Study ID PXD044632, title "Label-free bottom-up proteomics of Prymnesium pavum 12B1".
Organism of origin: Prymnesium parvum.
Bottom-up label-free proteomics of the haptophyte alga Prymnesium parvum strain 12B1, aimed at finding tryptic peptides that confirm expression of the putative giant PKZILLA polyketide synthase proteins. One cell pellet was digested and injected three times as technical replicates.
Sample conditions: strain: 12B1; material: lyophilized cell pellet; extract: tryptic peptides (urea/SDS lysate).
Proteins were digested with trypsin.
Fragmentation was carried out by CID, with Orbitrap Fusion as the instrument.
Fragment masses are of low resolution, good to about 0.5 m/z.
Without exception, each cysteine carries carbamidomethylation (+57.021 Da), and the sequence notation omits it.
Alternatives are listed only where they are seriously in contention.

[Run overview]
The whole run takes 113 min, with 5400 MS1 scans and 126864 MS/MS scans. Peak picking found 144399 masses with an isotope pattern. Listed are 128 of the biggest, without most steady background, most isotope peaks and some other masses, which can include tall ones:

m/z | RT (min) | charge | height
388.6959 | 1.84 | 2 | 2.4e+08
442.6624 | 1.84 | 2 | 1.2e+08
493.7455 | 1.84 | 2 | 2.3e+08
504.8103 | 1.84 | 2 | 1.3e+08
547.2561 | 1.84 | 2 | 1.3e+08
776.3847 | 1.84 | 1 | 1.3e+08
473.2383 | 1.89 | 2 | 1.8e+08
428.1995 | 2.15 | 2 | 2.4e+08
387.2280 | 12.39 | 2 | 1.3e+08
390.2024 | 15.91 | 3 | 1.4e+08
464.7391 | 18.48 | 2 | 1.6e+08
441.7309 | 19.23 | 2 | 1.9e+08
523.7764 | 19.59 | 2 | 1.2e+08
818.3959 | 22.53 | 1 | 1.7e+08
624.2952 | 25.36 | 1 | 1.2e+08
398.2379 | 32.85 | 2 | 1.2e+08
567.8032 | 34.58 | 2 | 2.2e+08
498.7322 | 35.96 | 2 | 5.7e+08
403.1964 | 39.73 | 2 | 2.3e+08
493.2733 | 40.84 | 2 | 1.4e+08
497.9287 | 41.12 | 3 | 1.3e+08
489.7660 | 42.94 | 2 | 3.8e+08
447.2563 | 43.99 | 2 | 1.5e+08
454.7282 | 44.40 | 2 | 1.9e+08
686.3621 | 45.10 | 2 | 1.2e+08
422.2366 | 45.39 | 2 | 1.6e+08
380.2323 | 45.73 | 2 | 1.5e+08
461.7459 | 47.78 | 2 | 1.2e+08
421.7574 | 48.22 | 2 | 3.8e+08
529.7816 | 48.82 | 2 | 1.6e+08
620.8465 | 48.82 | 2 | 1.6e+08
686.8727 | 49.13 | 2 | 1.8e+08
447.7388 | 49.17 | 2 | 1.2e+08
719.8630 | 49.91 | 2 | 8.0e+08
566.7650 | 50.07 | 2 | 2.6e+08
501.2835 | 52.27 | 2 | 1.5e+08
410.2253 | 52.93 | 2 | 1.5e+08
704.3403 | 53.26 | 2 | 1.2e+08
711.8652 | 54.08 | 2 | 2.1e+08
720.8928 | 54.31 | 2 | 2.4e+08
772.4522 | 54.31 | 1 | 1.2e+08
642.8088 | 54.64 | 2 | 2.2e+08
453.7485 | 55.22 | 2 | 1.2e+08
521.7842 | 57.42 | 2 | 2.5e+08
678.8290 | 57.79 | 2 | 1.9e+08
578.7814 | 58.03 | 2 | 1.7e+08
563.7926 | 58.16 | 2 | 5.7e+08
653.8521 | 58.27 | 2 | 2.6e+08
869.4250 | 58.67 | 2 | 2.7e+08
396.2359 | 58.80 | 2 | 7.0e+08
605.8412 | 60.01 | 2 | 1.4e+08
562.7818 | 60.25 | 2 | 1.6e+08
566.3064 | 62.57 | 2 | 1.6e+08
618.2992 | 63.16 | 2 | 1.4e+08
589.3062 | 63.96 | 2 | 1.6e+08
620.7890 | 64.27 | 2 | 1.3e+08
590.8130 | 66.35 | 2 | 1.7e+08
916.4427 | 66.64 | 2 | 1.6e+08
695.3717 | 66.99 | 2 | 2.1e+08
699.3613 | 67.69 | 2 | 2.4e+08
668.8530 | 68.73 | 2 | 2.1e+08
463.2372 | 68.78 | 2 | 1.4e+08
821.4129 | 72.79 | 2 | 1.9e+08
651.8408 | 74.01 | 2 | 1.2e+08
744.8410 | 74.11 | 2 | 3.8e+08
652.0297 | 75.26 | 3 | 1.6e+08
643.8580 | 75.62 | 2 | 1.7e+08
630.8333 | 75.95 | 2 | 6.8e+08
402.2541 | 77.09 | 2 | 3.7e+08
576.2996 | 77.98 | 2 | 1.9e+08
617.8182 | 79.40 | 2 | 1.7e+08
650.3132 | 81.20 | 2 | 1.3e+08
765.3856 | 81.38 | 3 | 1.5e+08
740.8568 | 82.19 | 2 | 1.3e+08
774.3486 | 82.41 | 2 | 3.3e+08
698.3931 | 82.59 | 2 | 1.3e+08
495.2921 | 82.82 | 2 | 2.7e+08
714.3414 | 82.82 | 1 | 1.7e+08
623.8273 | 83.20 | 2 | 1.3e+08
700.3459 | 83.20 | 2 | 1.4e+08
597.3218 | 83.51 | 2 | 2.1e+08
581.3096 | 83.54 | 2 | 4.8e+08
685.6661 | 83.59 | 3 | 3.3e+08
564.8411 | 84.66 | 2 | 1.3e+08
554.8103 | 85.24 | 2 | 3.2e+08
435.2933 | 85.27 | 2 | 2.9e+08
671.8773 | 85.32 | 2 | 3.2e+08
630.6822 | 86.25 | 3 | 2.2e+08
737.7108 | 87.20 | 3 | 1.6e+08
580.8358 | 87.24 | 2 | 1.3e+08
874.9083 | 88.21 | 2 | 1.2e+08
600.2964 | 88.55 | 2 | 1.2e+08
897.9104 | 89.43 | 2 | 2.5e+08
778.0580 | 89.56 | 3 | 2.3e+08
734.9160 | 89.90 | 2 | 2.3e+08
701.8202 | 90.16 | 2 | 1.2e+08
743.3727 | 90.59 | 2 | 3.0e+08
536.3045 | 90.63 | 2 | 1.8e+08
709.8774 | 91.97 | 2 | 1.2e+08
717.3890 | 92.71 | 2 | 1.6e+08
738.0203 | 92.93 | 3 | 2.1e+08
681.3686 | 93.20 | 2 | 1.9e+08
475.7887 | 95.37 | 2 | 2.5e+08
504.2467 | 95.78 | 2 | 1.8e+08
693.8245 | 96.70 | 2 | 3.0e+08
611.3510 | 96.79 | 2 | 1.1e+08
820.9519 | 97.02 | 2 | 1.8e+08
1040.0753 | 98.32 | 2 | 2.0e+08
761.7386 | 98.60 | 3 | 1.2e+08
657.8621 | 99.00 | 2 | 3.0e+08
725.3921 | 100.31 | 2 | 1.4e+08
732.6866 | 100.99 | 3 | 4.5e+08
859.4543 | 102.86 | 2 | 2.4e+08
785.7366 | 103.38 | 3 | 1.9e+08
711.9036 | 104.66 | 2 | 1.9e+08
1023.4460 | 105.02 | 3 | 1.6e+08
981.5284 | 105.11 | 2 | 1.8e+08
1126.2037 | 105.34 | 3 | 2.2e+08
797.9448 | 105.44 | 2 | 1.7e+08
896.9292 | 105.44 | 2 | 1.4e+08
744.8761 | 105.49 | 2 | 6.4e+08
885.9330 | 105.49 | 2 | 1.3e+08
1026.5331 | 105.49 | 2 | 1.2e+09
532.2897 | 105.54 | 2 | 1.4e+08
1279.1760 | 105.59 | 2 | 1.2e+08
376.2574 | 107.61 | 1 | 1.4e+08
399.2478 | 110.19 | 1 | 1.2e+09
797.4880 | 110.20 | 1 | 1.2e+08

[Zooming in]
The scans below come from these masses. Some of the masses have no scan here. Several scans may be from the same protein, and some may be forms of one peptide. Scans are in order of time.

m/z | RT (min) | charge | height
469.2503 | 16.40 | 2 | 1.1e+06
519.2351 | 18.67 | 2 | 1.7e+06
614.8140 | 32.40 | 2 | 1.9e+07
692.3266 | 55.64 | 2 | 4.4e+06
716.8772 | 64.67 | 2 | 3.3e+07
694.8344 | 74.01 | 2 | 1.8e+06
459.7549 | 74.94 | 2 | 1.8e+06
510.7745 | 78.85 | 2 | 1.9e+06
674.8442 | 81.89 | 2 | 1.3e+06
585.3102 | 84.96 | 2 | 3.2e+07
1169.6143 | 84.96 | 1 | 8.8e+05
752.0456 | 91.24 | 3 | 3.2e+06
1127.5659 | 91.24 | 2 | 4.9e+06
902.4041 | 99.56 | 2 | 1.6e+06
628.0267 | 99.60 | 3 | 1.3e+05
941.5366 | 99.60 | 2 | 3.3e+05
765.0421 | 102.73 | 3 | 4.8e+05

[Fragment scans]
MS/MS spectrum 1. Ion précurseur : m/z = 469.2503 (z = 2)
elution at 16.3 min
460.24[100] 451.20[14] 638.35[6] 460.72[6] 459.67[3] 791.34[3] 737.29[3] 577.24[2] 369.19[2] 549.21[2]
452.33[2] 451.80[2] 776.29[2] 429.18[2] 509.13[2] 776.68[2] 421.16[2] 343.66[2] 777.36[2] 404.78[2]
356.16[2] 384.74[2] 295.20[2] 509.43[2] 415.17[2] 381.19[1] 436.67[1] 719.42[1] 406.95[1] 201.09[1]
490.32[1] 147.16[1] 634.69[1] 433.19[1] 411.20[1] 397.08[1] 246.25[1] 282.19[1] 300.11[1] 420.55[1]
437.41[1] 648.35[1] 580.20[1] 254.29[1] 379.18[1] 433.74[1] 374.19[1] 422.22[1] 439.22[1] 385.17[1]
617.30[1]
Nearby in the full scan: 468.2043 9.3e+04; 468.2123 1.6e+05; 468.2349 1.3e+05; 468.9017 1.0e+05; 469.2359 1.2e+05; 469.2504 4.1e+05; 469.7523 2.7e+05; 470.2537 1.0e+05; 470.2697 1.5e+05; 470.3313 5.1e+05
What it could be:
1) EAVESFKK	very high, 99%
From: Divinyl chlorophyllide a 8-vinyl-reductase, chloroplastic (AB1Y20_014194, A0AB34IFG6)
Peak labels:
369.19 y6++
460.24 p-H2O++
638.35 y5
737.29 y6

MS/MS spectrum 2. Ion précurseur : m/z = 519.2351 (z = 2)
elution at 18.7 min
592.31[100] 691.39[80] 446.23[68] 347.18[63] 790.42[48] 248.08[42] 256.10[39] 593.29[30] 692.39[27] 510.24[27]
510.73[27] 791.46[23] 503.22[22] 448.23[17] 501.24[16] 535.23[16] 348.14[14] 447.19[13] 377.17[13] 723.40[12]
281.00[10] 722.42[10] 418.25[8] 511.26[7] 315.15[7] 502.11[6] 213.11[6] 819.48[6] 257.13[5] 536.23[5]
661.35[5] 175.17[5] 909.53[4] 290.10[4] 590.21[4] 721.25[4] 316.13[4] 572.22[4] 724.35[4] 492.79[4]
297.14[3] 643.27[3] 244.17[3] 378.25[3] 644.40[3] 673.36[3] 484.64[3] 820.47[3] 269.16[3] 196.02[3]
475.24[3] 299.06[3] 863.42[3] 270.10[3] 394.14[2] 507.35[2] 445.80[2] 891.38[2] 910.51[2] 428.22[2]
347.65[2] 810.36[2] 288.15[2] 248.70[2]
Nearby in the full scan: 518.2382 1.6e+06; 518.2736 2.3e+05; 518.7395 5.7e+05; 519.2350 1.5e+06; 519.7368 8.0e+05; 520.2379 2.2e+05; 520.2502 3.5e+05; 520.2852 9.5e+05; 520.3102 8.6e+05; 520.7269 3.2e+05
What it could be:
1) SCVVGSASDR	very high, 99%
From: DUF4149 domain-containing protein (AB1Y20_004435, A0AB34J095)
Peak labels:
175.17 y1
248.08 b2
290.10 y2
347.18 b3
377.17 y3
378.25 y3 isotope
418.25 a4
428.22 b4-H2O
446.23 b4
447.19 b4 isotope
448.23 y4
475.24 a5
503.22 b5
510.24 p-H2O++
535.23 y5
536.23 y5 isotope
572.22 b6-H2O
590.21 b6
592.31 y6
593.29 y6 isotope
643.27 b7-H2O
661.35 b7
673.36 y7-H2O
691.39 y7
692.39 y7 isotope
790.42 y8
791.46 y8 isotope
863.42 b9

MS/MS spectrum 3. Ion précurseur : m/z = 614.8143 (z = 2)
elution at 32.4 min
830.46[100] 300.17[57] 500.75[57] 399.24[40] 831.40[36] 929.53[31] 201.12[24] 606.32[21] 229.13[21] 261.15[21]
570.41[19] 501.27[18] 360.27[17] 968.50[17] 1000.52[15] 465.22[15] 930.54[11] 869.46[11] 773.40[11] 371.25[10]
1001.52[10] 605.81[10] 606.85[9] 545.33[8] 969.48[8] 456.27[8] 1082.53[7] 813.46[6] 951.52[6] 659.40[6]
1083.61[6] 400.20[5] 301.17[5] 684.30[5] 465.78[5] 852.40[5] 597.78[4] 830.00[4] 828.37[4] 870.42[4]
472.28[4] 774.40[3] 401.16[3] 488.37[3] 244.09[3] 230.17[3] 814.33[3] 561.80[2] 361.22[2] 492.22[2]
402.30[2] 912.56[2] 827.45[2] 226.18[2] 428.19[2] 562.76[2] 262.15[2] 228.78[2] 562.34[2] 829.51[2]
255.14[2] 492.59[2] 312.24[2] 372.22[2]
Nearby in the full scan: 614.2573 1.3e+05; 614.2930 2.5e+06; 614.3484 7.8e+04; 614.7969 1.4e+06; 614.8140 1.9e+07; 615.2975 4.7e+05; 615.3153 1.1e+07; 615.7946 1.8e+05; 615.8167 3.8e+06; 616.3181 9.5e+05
What it could be:
1) DIAVGNNGQVNK	very high, 99%
From: VCBS repeat-containing protein (AB1Y20_021665, A0AB34JKC1)
Peak labels:
201.12 a2
229.13 b2
244.09 y2-NH3
261.15 y2
300.17 b3
360.27 y3
361.22 y3 isotope
371.25 a4
399.24 b4
400.20 b4 isotope
428.19 a5
456.27 b5
465.22 y9++
488.37 y4
500.75 y10++
545.33 y5
570.41 b6
605.81 p-H2O++
659.40 y6
684.30 b7
773.40 y7
774.40 y7 isotope
813.46 y8-NH3
814.33 y8-NH3 isotope
830.46 y8
831.40 y8 isotope
852.40 b9-NH3
869.46 b9
870.42 b9 isotope
912.56 y9-NH3
929.53 y9
930.54 y9 isotope
951.52 b10-NH3
968.50 b10
969.48 b10 isotope
1000.52 y10
1001.52 y10 isotope
1082.53 b11

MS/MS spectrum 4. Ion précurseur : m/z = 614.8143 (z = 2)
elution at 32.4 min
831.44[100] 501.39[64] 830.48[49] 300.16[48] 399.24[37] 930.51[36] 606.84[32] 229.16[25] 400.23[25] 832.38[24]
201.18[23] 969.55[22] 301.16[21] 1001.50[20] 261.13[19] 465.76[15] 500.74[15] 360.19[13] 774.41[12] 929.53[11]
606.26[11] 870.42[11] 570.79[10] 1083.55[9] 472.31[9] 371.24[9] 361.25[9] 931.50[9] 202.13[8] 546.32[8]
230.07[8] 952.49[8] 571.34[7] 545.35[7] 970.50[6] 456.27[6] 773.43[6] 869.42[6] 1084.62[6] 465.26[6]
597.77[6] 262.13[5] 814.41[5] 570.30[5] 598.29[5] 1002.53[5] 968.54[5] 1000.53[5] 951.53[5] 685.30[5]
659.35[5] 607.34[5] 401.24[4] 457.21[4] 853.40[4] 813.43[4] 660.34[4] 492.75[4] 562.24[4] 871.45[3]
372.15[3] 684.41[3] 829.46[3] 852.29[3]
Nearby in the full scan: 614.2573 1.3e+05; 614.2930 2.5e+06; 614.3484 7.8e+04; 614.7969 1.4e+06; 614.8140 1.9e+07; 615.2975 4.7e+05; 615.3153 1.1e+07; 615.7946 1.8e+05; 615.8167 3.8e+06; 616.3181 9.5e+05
Same precursor as scan 3 and at about the same time. The peaks in common include scan 3's y5, y6, y7, y8, y9, y9++, y10 and y10++.
What it could be:
1) DIAVGNNGQVNK	very high, 99%
From: VCBS repeat-containing protein (AB1Y20_021665, A0AB34JKC1)
Peak labels:
201.18 a2
229.16 b2
261.13 y2
300.16 b3
360.19 y3
371.24 a4
399.24 b4
456.27 b5
465.26 y9++
500.74 y10++
545.35 y5
570.30 b6
659.35 y6
684.41 b7
773.43 y7
813.43 y8-NH3
830.48 y8
869.42 b9
929.53 y9
951.53 b10-NH3
968.54 b10
1000.53 y10

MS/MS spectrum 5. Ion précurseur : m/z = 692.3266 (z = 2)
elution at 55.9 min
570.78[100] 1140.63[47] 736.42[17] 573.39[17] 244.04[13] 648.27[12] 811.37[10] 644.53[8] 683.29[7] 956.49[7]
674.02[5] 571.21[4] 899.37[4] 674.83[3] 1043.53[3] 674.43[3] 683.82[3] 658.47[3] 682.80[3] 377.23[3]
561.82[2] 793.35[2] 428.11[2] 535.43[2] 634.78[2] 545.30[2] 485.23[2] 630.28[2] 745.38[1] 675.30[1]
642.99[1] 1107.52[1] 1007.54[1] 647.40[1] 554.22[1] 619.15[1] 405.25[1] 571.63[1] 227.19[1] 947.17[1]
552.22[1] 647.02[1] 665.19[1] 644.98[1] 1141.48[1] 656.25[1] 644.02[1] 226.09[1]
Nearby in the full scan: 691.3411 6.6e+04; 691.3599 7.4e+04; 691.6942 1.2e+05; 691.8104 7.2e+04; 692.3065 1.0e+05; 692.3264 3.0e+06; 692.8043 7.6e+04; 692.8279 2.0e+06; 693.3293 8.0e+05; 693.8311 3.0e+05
What it could be:
1) DQPSGYYPVTTR	very high, 99%
From: VCBS repeat-containing protein (AB1Y20_021665, A0AB34JKC1)
Peak labels:
244.04 b2
377.23 y3
428.11 b4
561.82 y10-H2O++
570.78 y10++
573.39 y5
648.27 b6
683.29 p-H2O++
736.42 y6
793.35 b7-H2O
811.37 b7
899.37 y7
956.49 y8
1043.53 y9
1140.63 y10
1141.48 y10 isotope

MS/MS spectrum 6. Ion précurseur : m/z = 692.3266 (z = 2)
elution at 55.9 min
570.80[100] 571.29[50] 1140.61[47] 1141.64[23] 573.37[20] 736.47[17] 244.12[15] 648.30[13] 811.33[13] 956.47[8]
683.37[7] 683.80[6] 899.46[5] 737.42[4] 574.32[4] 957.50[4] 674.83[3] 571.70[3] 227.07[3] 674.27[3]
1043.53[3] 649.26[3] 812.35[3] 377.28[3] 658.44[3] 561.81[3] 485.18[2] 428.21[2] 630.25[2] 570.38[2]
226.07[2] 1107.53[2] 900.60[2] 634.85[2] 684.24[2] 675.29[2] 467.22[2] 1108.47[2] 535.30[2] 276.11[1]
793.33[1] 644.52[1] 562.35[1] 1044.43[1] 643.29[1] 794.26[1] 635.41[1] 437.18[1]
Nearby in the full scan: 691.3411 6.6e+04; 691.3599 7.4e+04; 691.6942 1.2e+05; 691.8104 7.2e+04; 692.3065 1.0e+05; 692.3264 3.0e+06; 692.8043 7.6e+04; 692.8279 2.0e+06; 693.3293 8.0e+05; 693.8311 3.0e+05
Same precursor as scan 5 and at about the same time. Shared peaks include scan 5's y3, y5, y6, y7, y8, y9, y10 and y10++.
What it could be:
1) DQPSGYYPVTTR	very high, 99%
From: VCBS repeat-containing protein (AB1Y20_021665, A0AB34JKC1)
Peak labels:
226.07 b2-H2O
227.07 b2-NH3
244.12 b2
377.28 y3
428.21 b4
467.22 b5-H2O
485.18 b5
561.81 y10-H2O++
570.80 y10++
573.37 y5
574.32 y5 isotope
630.25 b6-H2O
634.85 y11++
648.30 b6
649.26 b6 isotope
683.37 p-H2O++
736.47 y6
737.42 y6 isotope
793.33 b7-H2O
811.33 b7
812.35 b7 isotope
899.46 y7
900.60 y7 isotope
956.47 y8
957.50 y8 isotope
1043.53 y9
1044.43 y9 isotope
1140.61 y10
1141.64 y10 isotope

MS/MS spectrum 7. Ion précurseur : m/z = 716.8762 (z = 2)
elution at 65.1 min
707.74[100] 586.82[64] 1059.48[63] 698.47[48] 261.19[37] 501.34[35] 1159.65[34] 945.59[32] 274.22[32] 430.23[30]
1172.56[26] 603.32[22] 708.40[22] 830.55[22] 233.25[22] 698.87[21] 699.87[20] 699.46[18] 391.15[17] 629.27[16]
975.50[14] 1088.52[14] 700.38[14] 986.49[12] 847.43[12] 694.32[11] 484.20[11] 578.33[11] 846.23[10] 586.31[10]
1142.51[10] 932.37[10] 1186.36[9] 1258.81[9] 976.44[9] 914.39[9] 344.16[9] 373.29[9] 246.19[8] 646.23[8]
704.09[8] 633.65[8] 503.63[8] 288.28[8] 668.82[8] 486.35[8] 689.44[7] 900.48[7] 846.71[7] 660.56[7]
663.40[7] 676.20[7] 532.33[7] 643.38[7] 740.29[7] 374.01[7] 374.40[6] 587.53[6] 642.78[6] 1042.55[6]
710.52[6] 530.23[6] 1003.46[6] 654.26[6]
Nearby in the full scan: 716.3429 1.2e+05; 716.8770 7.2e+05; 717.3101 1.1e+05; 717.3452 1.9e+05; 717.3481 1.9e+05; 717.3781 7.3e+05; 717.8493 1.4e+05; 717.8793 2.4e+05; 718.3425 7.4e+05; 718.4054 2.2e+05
What it could be:
1) IFINDNSQAGVVR	very high, 99%
From: VCBS repeat-containing protein (AB1Y20_021665, A0AB34JKC1)
Peak labels:
233.25 a2
261.19 b2
274.22 y2
373.29 y3
430.23 y4
501.34 y5
530.23 y10++
586.31 b5-NH3
586.82 y11++
603.32 b5
629.27 y6
660.56 y12++
689.44 a6
707.74 p-H2O++
830.55 y8
914.39 b8-H2O
932.37 b8
945.59 y9
975.50 a9
986.49 b9-NH3
1003.46 b9
1059.48 y10
1142.51 b11-NH3
1159.65 b11
1172.56 y11
1258.81 b12

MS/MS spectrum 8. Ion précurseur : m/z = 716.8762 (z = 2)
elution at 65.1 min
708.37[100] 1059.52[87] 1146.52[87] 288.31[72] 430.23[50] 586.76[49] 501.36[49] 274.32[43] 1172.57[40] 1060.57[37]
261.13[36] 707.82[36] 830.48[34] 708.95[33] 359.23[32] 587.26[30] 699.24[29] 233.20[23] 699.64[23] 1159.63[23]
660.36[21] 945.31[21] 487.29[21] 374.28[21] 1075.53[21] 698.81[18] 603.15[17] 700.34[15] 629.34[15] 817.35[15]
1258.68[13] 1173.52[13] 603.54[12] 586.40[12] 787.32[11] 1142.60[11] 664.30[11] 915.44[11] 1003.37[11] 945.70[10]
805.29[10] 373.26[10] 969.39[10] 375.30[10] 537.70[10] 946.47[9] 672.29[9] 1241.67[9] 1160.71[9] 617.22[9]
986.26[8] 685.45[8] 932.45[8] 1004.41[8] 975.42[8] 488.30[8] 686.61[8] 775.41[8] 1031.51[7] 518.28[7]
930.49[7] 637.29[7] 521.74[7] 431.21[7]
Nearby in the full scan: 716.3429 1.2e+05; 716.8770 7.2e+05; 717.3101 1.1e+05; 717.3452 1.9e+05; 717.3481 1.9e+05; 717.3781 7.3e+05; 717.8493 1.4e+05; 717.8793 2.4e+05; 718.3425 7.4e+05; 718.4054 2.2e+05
The same precursor as scan 7 and at about the same time. Recurring here: scan 7's y4, y5, y6, y8, y10, y11, y11++ and y12++.
What it could be:
1) IFINDNSQAGVVR	very high, 99%
From: VCBS repeat-containing protein (AB1Y20_021665, A0AB34JKC1)
Peak labels:
233.20 a2
261.13 b2
274.32 y2
373.26 y3
374.28 b3
430.23 y4
431.21 y4 isotope
488.30 b4
501.36 y5
586.40 b5-NH3
586.76 y11++
629.34 y6
660.36 y12++
708.37 p-H2O++
787.32 b7-NH3
830.48 y8
915.44 b8-NH3
932.45 b8
1059.52 y10
1142.60 b11-NH3
1159.63 b11
1160.71 b11 isotope
1172.57 y11
1173.52 y11 isotope
1241.67 b12-NH3
1258.68 b12

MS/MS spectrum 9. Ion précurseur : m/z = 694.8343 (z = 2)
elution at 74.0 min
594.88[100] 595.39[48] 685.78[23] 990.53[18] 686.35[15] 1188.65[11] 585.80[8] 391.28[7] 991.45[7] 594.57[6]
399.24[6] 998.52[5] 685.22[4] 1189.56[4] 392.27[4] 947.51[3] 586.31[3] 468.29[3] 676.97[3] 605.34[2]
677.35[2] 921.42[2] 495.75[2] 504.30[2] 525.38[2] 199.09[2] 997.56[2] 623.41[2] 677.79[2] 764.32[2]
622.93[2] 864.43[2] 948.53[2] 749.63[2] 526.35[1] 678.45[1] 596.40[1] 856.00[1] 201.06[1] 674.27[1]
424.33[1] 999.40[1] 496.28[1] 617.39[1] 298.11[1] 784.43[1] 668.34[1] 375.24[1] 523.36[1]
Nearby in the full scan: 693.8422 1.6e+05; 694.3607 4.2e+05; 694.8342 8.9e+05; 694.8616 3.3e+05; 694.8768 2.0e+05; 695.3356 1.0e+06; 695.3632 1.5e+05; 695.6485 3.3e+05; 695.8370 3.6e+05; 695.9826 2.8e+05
What it could be:
1) AEPTPEFLEAER	very high, 99%
From: Uncharacterized protein (AB1Y20_014540, A0AB34IB38)
Peak labels:
375.24 y3
399.24 b4
468.29 a5
495.75 y8++
504.30 y4
585.80 y10-H2O++
594.88 y10++
617.39 y5
685.78 p-H2O++
990.53 y8
991.45 y8 isotope
1188.65 y10
1189.56 y10 isotope

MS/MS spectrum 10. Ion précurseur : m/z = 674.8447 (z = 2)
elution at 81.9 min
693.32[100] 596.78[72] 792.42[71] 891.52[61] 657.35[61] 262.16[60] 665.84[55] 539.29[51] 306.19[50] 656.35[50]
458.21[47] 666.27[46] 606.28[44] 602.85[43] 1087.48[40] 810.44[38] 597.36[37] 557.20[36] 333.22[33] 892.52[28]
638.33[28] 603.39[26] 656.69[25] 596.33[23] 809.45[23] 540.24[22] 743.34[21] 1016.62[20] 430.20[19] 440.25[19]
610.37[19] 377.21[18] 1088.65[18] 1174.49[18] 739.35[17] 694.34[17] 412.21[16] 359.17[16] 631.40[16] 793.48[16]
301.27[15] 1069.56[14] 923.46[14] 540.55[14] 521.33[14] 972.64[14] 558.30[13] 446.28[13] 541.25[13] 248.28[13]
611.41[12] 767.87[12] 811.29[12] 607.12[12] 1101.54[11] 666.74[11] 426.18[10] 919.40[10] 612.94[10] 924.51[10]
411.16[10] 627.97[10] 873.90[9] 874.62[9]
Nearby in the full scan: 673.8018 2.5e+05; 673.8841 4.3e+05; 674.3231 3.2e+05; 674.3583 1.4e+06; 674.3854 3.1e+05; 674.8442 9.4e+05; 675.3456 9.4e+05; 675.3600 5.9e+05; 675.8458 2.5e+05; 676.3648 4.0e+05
What it could be:
1) GSVDVVVSCLASR	very high, 99%
From: Divinyl chlorophyllide a 8-vinyl-reductase, chloroplastic (AB1Y20_014194, A0AB34IFG6)
Peak labels:
262.16 y2
333.22 y3
359.17 b4
430.20 a5
440.25 b5-H2O
446.28 y4
458.21 b5
539.29 b6-H2O
540.24 b6-H2O isotope
557.20 b6
558.30 b6 isotope
602.85 y11++
606.28 y5
607.12 y5 isotope
638.33 b7-H2O
656.35 b7
665.84 p-H2O++
693.32 y6
694.34 y6 isotope
743.34 b8
792.42 y7
793.48 y7 isotope
891.52 y8
892.52 y8 isotope
1016.62 b10
1069.56 b11-H2O
1087.48 b11
1088.65 b11 isotope
1174.49 b12

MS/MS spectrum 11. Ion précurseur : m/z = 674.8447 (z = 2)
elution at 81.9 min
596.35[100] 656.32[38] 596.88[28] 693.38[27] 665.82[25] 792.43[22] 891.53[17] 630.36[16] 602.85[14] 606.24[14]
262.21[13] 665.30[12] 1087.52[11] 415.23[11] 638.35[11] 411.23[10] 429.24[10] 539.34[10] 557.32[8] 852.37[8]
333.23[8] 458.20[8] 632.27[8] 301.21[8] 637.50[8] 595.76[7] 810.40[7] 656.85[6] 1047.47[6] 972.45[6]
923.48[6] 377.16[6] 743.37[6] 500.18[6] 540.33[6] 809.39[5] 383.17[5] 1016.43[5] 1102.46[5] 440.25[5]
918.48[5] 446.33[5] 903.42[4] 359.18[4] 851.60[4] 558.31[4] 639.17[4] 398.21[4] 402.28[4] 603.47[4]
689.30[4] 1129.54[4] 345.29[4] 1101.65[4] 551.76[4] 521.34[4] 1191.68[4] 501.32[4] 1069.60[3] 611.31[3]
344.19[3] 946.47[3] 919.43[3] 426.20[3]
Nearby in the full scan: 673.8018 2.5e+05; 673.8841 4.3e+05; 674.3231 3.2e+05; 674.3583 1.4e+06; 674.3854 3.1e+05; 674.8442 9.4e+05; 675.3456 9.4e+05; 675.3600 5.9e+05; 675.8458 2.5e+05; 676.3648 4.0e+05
Same precursor as scan 10 and at about the same time. Recurring here: that scan's y2, y3, y4, y5, y6, y7, y8 and y11++.
What it could be:
1) GSVDVVVSCLASR	very high, 99%
From: Divinyl chlorophyllide a 8-vinyl-reductase, chloroplastic (AB1Y20_014194, A0AB34IFG6)
Peak labels:
262.21 y2
333.23 y3
359.18 b4
429.24 y4-NH3
440.25 b5-H2O
446.33 y4
458.20 b5
539.34 b6-H2O
557.32 b6
558.31 b6 isotope
602.85 y11++
606.24 y5
638.35 b7-H2O
639.17 b7-H2O isotope
656.32 b7
665.82 p-H2O++
693.38 y6
743.37 b8
792.43 y7
891.53 y8
903.42 b9
1016.43 b10
1069.60 b11-H2O
1087.52 b11

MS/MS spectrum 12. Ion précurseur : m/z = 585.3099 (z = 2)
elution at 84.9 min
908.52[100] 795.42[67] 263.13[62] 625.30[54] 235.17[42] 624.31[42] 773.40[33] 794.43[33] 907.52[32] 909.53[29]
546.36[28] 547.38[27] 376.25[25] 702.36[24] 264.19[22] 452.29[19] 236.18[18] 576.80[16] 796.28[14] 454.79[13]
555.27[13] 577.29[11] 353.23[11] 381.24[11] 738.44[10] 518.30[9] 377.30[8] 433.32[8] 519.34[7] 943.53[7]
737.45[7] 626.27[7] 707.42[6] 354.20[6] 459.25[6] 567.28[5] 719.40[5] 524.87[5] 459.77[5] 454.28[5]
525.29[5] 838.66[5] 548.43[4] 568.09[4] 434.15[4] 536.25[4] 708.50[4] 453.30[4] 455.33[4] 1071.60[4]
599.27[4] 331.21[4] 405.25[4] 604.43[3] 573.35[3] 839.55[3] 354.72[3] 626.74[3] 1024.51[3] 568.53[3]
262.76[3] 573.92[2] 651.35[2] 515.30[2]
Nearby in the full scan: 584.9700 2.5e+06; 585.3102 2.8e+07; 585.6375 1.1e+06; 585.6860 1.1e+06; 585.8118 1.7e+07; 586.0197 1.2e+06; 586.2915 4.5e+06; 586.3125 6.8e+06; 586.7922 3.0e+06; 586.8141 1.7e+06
What it could be:
1) VYLGLGDGTFK	very high, 99%
From: VCBS repeat-containing protein (AB1Y20_021665, A0AB34JKC1)
Peak labels:
235.17 a2
263.13 b2
376.25 b3
377.30 b3 isotope
405.25 a4
433.32 b4
452.29 y4
453.30 y4 isotope
454.28 y9++
546.36 b5
567.28 y5
577.29 p-NH3++
624.31 y6
719.40 y7-H2O
737.45 y7
794.43 y8
907.52 y9

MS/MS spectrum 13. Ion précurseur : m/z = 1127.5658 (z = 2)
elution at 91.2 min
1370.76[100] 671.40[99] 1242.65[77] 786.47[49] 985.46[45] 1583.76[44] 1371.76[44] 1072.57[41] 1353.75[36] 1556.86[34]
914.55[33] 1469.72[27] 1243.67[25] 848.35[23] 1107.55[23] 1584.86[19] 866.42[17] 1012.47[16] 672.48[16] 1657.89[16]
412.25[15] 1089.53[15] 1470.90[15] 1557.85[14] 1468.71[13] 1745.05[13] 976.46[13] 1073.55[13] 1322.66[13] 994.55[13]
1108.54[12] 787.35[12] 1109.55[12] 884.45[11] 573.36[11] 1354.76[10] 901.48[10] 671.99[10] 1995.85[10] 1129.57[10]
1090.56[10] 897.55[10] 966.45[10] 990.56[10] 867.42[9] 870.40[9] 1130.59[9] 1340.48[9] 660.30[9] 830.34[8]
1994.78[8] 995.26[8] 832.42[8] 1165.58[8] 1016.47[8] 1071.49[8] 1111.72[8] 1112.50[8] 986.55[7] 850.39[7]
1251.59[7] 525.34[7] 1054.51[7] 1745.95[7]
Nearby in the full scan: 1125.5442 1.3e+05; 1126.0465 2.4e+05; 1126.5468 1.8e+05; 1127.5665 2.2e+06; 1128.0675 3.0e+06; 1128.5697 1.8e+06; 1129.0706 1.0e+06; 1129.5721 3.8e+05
What it could be:
1) FQSFSTSVQIGSAQDPTNVIK	very high, 99%
From: VCBS repeat-containing protein (AB1Y20_021665, A0AB34JKC1)
Peak labels:
671.40 y6
786.47 y7
787.35 y7 isotope
866.42 b8-H2O
884.45 b8
897.55 y8-NH3
914.55 y8
985.46 y9
986.55 y9 isotope
994.55 b9-H2O
1012.47 b9
1054.51 y10-H2O
1072.57 y10
1073.55 y10 isotope
1107.55 b10-H2O
1111.72 y11-H2O
1129.57 y11
1130.59 y11 isotope
1165.58 b11-NH3
1242.65 y12
1243.67 y12 isotope
1251.59 b12-H2O
1322.66 b13-H2O
1353.75 y13-NH3
1354.76 y13-NH3 isotope
1370.76 y13
1371.76 y13 isotope
1468.71 b14
1469.72 y14
1470.90 y14 isotope
1556.86 y15
1557.85 y15 isotope
1583.76 b15
1584.86 b15 isotope
1657.89 y16
1745.05 y17
1745.95 y17 isotope

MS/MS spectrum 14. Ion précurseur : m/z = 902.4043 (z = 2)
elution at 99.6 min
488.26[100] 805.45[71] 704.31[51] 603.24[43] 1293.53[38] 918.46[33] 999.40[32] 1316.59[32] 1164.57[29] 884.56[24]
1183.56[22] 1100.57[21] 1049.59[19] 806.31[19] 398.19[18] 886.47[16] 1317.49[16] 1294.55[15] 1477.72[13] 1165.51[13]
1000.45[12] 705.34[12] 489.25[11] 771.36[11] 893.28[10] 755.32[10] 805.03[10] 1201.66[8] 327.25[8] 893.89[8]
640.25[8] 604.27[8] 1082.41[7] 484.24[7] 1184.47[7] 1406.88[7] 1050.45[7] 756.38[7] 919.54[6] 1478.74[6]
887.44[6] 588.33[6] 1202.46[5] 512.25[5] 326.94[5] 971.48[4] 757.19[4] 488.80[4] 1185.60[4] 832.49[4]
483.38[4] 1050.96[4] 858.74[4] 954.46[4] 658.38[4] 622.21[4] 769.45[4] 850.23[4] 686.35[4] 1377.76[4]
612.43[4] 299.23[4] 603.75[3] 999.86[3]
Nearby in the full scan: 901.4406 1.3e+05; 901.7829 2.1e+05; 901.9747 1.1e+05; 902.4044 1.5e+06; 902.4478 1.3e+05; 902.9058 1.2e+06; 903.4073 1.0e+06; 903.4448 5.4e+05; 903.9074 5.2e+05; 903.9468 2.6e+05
What it could be:
1) YYAIEDMLTTDPSER	very high, 99%
From: Divinyl chlorophyllide a 8-vinyl-reductase, chloroplastic (AB1Y20_014194, A0AB34IFG6)
Peak labels:
299.23 a2
327.25 b2
398.19 b3
483.38 a4
488.26 y4
603.24 y5
612.43 a5
622.21 b5-H2O
640.25 b5
686.35 y6-H2O
704.31 y6
705.34 y6 isotope
755.32 b6
805.45 y7
806.31 y7 isotope
886.47 b7
887.44 b7 isotope
893.28 p-H2O++
918.46 y8
919.54 y8 isotope
971.48 a8
999.40 b8
1049.59 y9
1050.45 y9 isotope
1082.41 b9-H2O
1100.57 b9
1164.57 y10
1165.51 y10 isotope
1183.56 b10-H2O
1184.47 b10-H2O isotope
1201.66 b10
1293.53 y11
1294.55 y11 isotope
1316.59 b11
1317.49 b11 isotope
1477.72 y13
1478.74 y13 isotope

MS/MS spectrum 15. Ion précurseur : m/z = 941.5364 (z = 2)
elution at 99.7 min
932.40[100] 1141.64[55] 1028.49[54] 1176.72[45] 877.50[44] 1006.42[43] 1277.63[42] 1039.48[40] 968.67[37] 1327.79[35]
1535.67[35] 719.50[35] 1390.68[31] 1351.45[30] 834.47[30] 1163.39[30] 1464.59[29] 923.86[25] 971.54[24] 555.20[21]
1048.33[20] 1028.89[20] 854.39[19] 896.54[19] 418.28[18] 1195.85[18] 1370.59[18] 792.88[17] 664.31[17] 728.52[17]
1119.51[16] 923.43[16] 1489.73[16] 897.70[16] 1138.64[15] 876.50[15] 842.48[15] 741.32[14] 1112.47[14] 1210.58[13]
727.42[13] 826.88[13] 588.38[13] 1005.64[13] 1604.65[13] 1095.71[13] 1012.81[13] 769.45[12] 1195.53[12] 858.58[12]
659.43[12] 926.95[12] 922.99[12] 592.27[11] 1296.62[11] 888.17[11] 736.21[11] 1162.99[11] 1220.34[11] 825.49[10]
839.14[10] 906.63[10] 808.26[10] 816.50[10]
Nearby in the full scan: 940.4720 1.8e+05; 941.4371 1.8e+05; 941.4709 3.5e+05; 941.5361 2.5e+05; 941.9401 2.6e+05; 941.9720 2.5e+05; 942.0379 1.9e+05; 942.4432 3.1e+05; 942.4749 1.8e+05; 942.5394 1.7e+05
What it could be:
1) TLTVGNTGVAPLVATAGALR	high, 90%
From: Uncharacterized protein (AB1Y20_020721, A0AB34JY77)
Peak labels:
588.38 y6
659.43 y7
727.42 b8-NH3
825.49 b9-H2O
834.47 y18++
896.54 b10-H2O
932.40 p-H2O++
968.67 y10
1039.48 y11
1138.64 y12
1195.85 y13
1296.62 y14

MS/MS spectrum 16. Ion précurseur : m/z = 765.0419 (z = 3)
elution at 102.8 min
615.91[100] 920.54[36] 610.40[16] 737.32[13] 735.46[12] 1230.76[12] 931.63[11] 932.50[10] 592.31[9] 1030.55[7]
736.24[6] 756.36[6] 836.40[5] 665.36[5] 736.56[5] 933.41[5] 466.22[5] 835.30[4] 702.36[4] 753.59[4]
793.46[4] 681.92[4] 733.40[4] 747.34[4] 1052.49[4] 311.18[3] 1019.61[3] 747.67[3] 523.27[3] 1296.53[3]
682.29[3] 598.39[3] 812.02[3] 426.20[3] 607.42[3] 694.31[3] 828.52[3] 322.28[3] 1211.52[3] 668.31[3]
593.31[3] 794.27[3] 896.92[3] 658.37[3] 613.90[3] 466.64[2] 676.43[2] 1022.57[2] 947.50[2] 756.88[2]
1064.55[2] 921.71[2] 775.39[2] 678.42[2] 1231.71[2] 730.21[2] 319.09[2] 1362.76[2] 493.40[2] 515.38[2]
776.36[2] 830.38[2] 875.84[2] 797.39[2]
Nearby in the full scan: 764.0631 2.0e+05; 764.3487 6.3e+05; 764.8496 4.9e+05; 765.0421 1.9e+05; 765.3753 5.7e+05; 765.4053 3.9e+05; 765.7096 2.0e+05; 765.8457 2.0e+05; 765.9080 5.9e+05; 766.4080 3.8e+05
What it could be:
1) YAGGAASEYLHELPVGAAVDFR	high, 90%
From: NADH-cytochrome b5 reductase (AB1Y20_008162, A0AB34ISW0)
Peak labels:
322.28 y2
607.42 y5
678.42 y6
681.92 b13++
735.46 y7
931.63 y9
1362.76 b13

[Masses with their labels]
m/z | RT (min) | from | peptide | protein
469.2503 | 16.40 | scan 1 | EAVESFKK | Divinyl chlorophyllide a 8-vinyl-reductase, chloroplastic (A0AB34IFG6)
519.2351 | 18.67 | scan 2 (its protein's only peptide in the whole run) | SCVVGSASDR | DUF4149 domain-containing protein (A0AB34J095) (rests on one peptide)
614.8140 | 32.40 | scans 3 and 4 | DIAVGNNGQVNK | VCBS repeat-containing protein (A0AB34JKC1)
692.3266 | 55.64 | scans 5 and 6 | DQPSGYYPVTTR | VCBS repeat-containing protein (A0AB34JKC1)
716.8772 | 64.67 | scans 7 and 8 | IFINDNSQAGVVR | VCBS repeat-containing protein (A0AB34JKC1)
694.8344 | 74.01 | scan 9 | AEPTPEFLEAER | Uncharacterized protein (A0AB34IB38)
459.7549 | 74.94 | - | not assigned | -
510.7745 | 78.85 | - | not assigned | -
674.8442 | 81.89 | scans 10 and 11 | GSVDVVVSCLASR | Divinyl chlorophyllide a 8-vinyl-reductase, chloroplastic (A0AB34IFG6)
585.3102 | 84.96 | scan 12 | VYLGLGDGTFK | VCBS repeat-containing protein (A0AB34JKC1)
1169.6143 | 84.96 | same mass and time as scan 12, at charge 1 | VYLGLGDGTFK | VCBS repeat-containing protein (A0AB34JKC1)
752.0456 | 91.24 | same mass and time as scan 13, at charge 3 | FQSFSTSVQIGSAQDPTNVIK | VCBS repeat-containing protein (A0AB34JKC1)
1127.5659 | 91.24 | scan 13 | FQSFSTSVQIGSAQDPTNVIK | VCBS repeat-containing protein (A0AB34JKC1)
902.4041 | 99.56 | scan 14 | YYAIEDMLTTDPSER | Divinyl chlorophyllide a 8-vinyl-reductase, chloroplastic (A0AB34IFG6)
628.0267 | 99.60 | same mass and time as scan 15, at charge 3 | TLTVGNTGVAPLVATAGALR | Uncharacterized protein (A0AB34JY77)
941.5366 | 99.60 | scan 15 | TLTVGNTGVAPLVATAGALR | Uncharacterized protein (A0AB34JY77)
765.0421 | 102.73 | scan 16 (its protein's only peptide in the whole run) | YAGGAASEYLHELPVGAAVDFR | NADH-cytochrome b5 reductase (A0AB34ISW0) (rests on one peptide)

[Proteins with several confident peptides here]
- Scans 1, 10, 11 and 14: 3 peptides of Divinyl chlorophyllide a 8-vinyl-reductase, chloroplastic (AB1Y20_014194, A0AB34IFG6). These scans cover residues 114-126, 327-341 and 372-379 of its 379 residues.
- Scans 3, 4, 5, 6, 7, 8, 12 and 13: 5 peptides of VCBS repeat-containing protein (AB1Y20_021665, A0AB34JKC1). These scans cover residues 501-534, 913-924, 1034-1044 and 1150-1161 of its 1540 residues.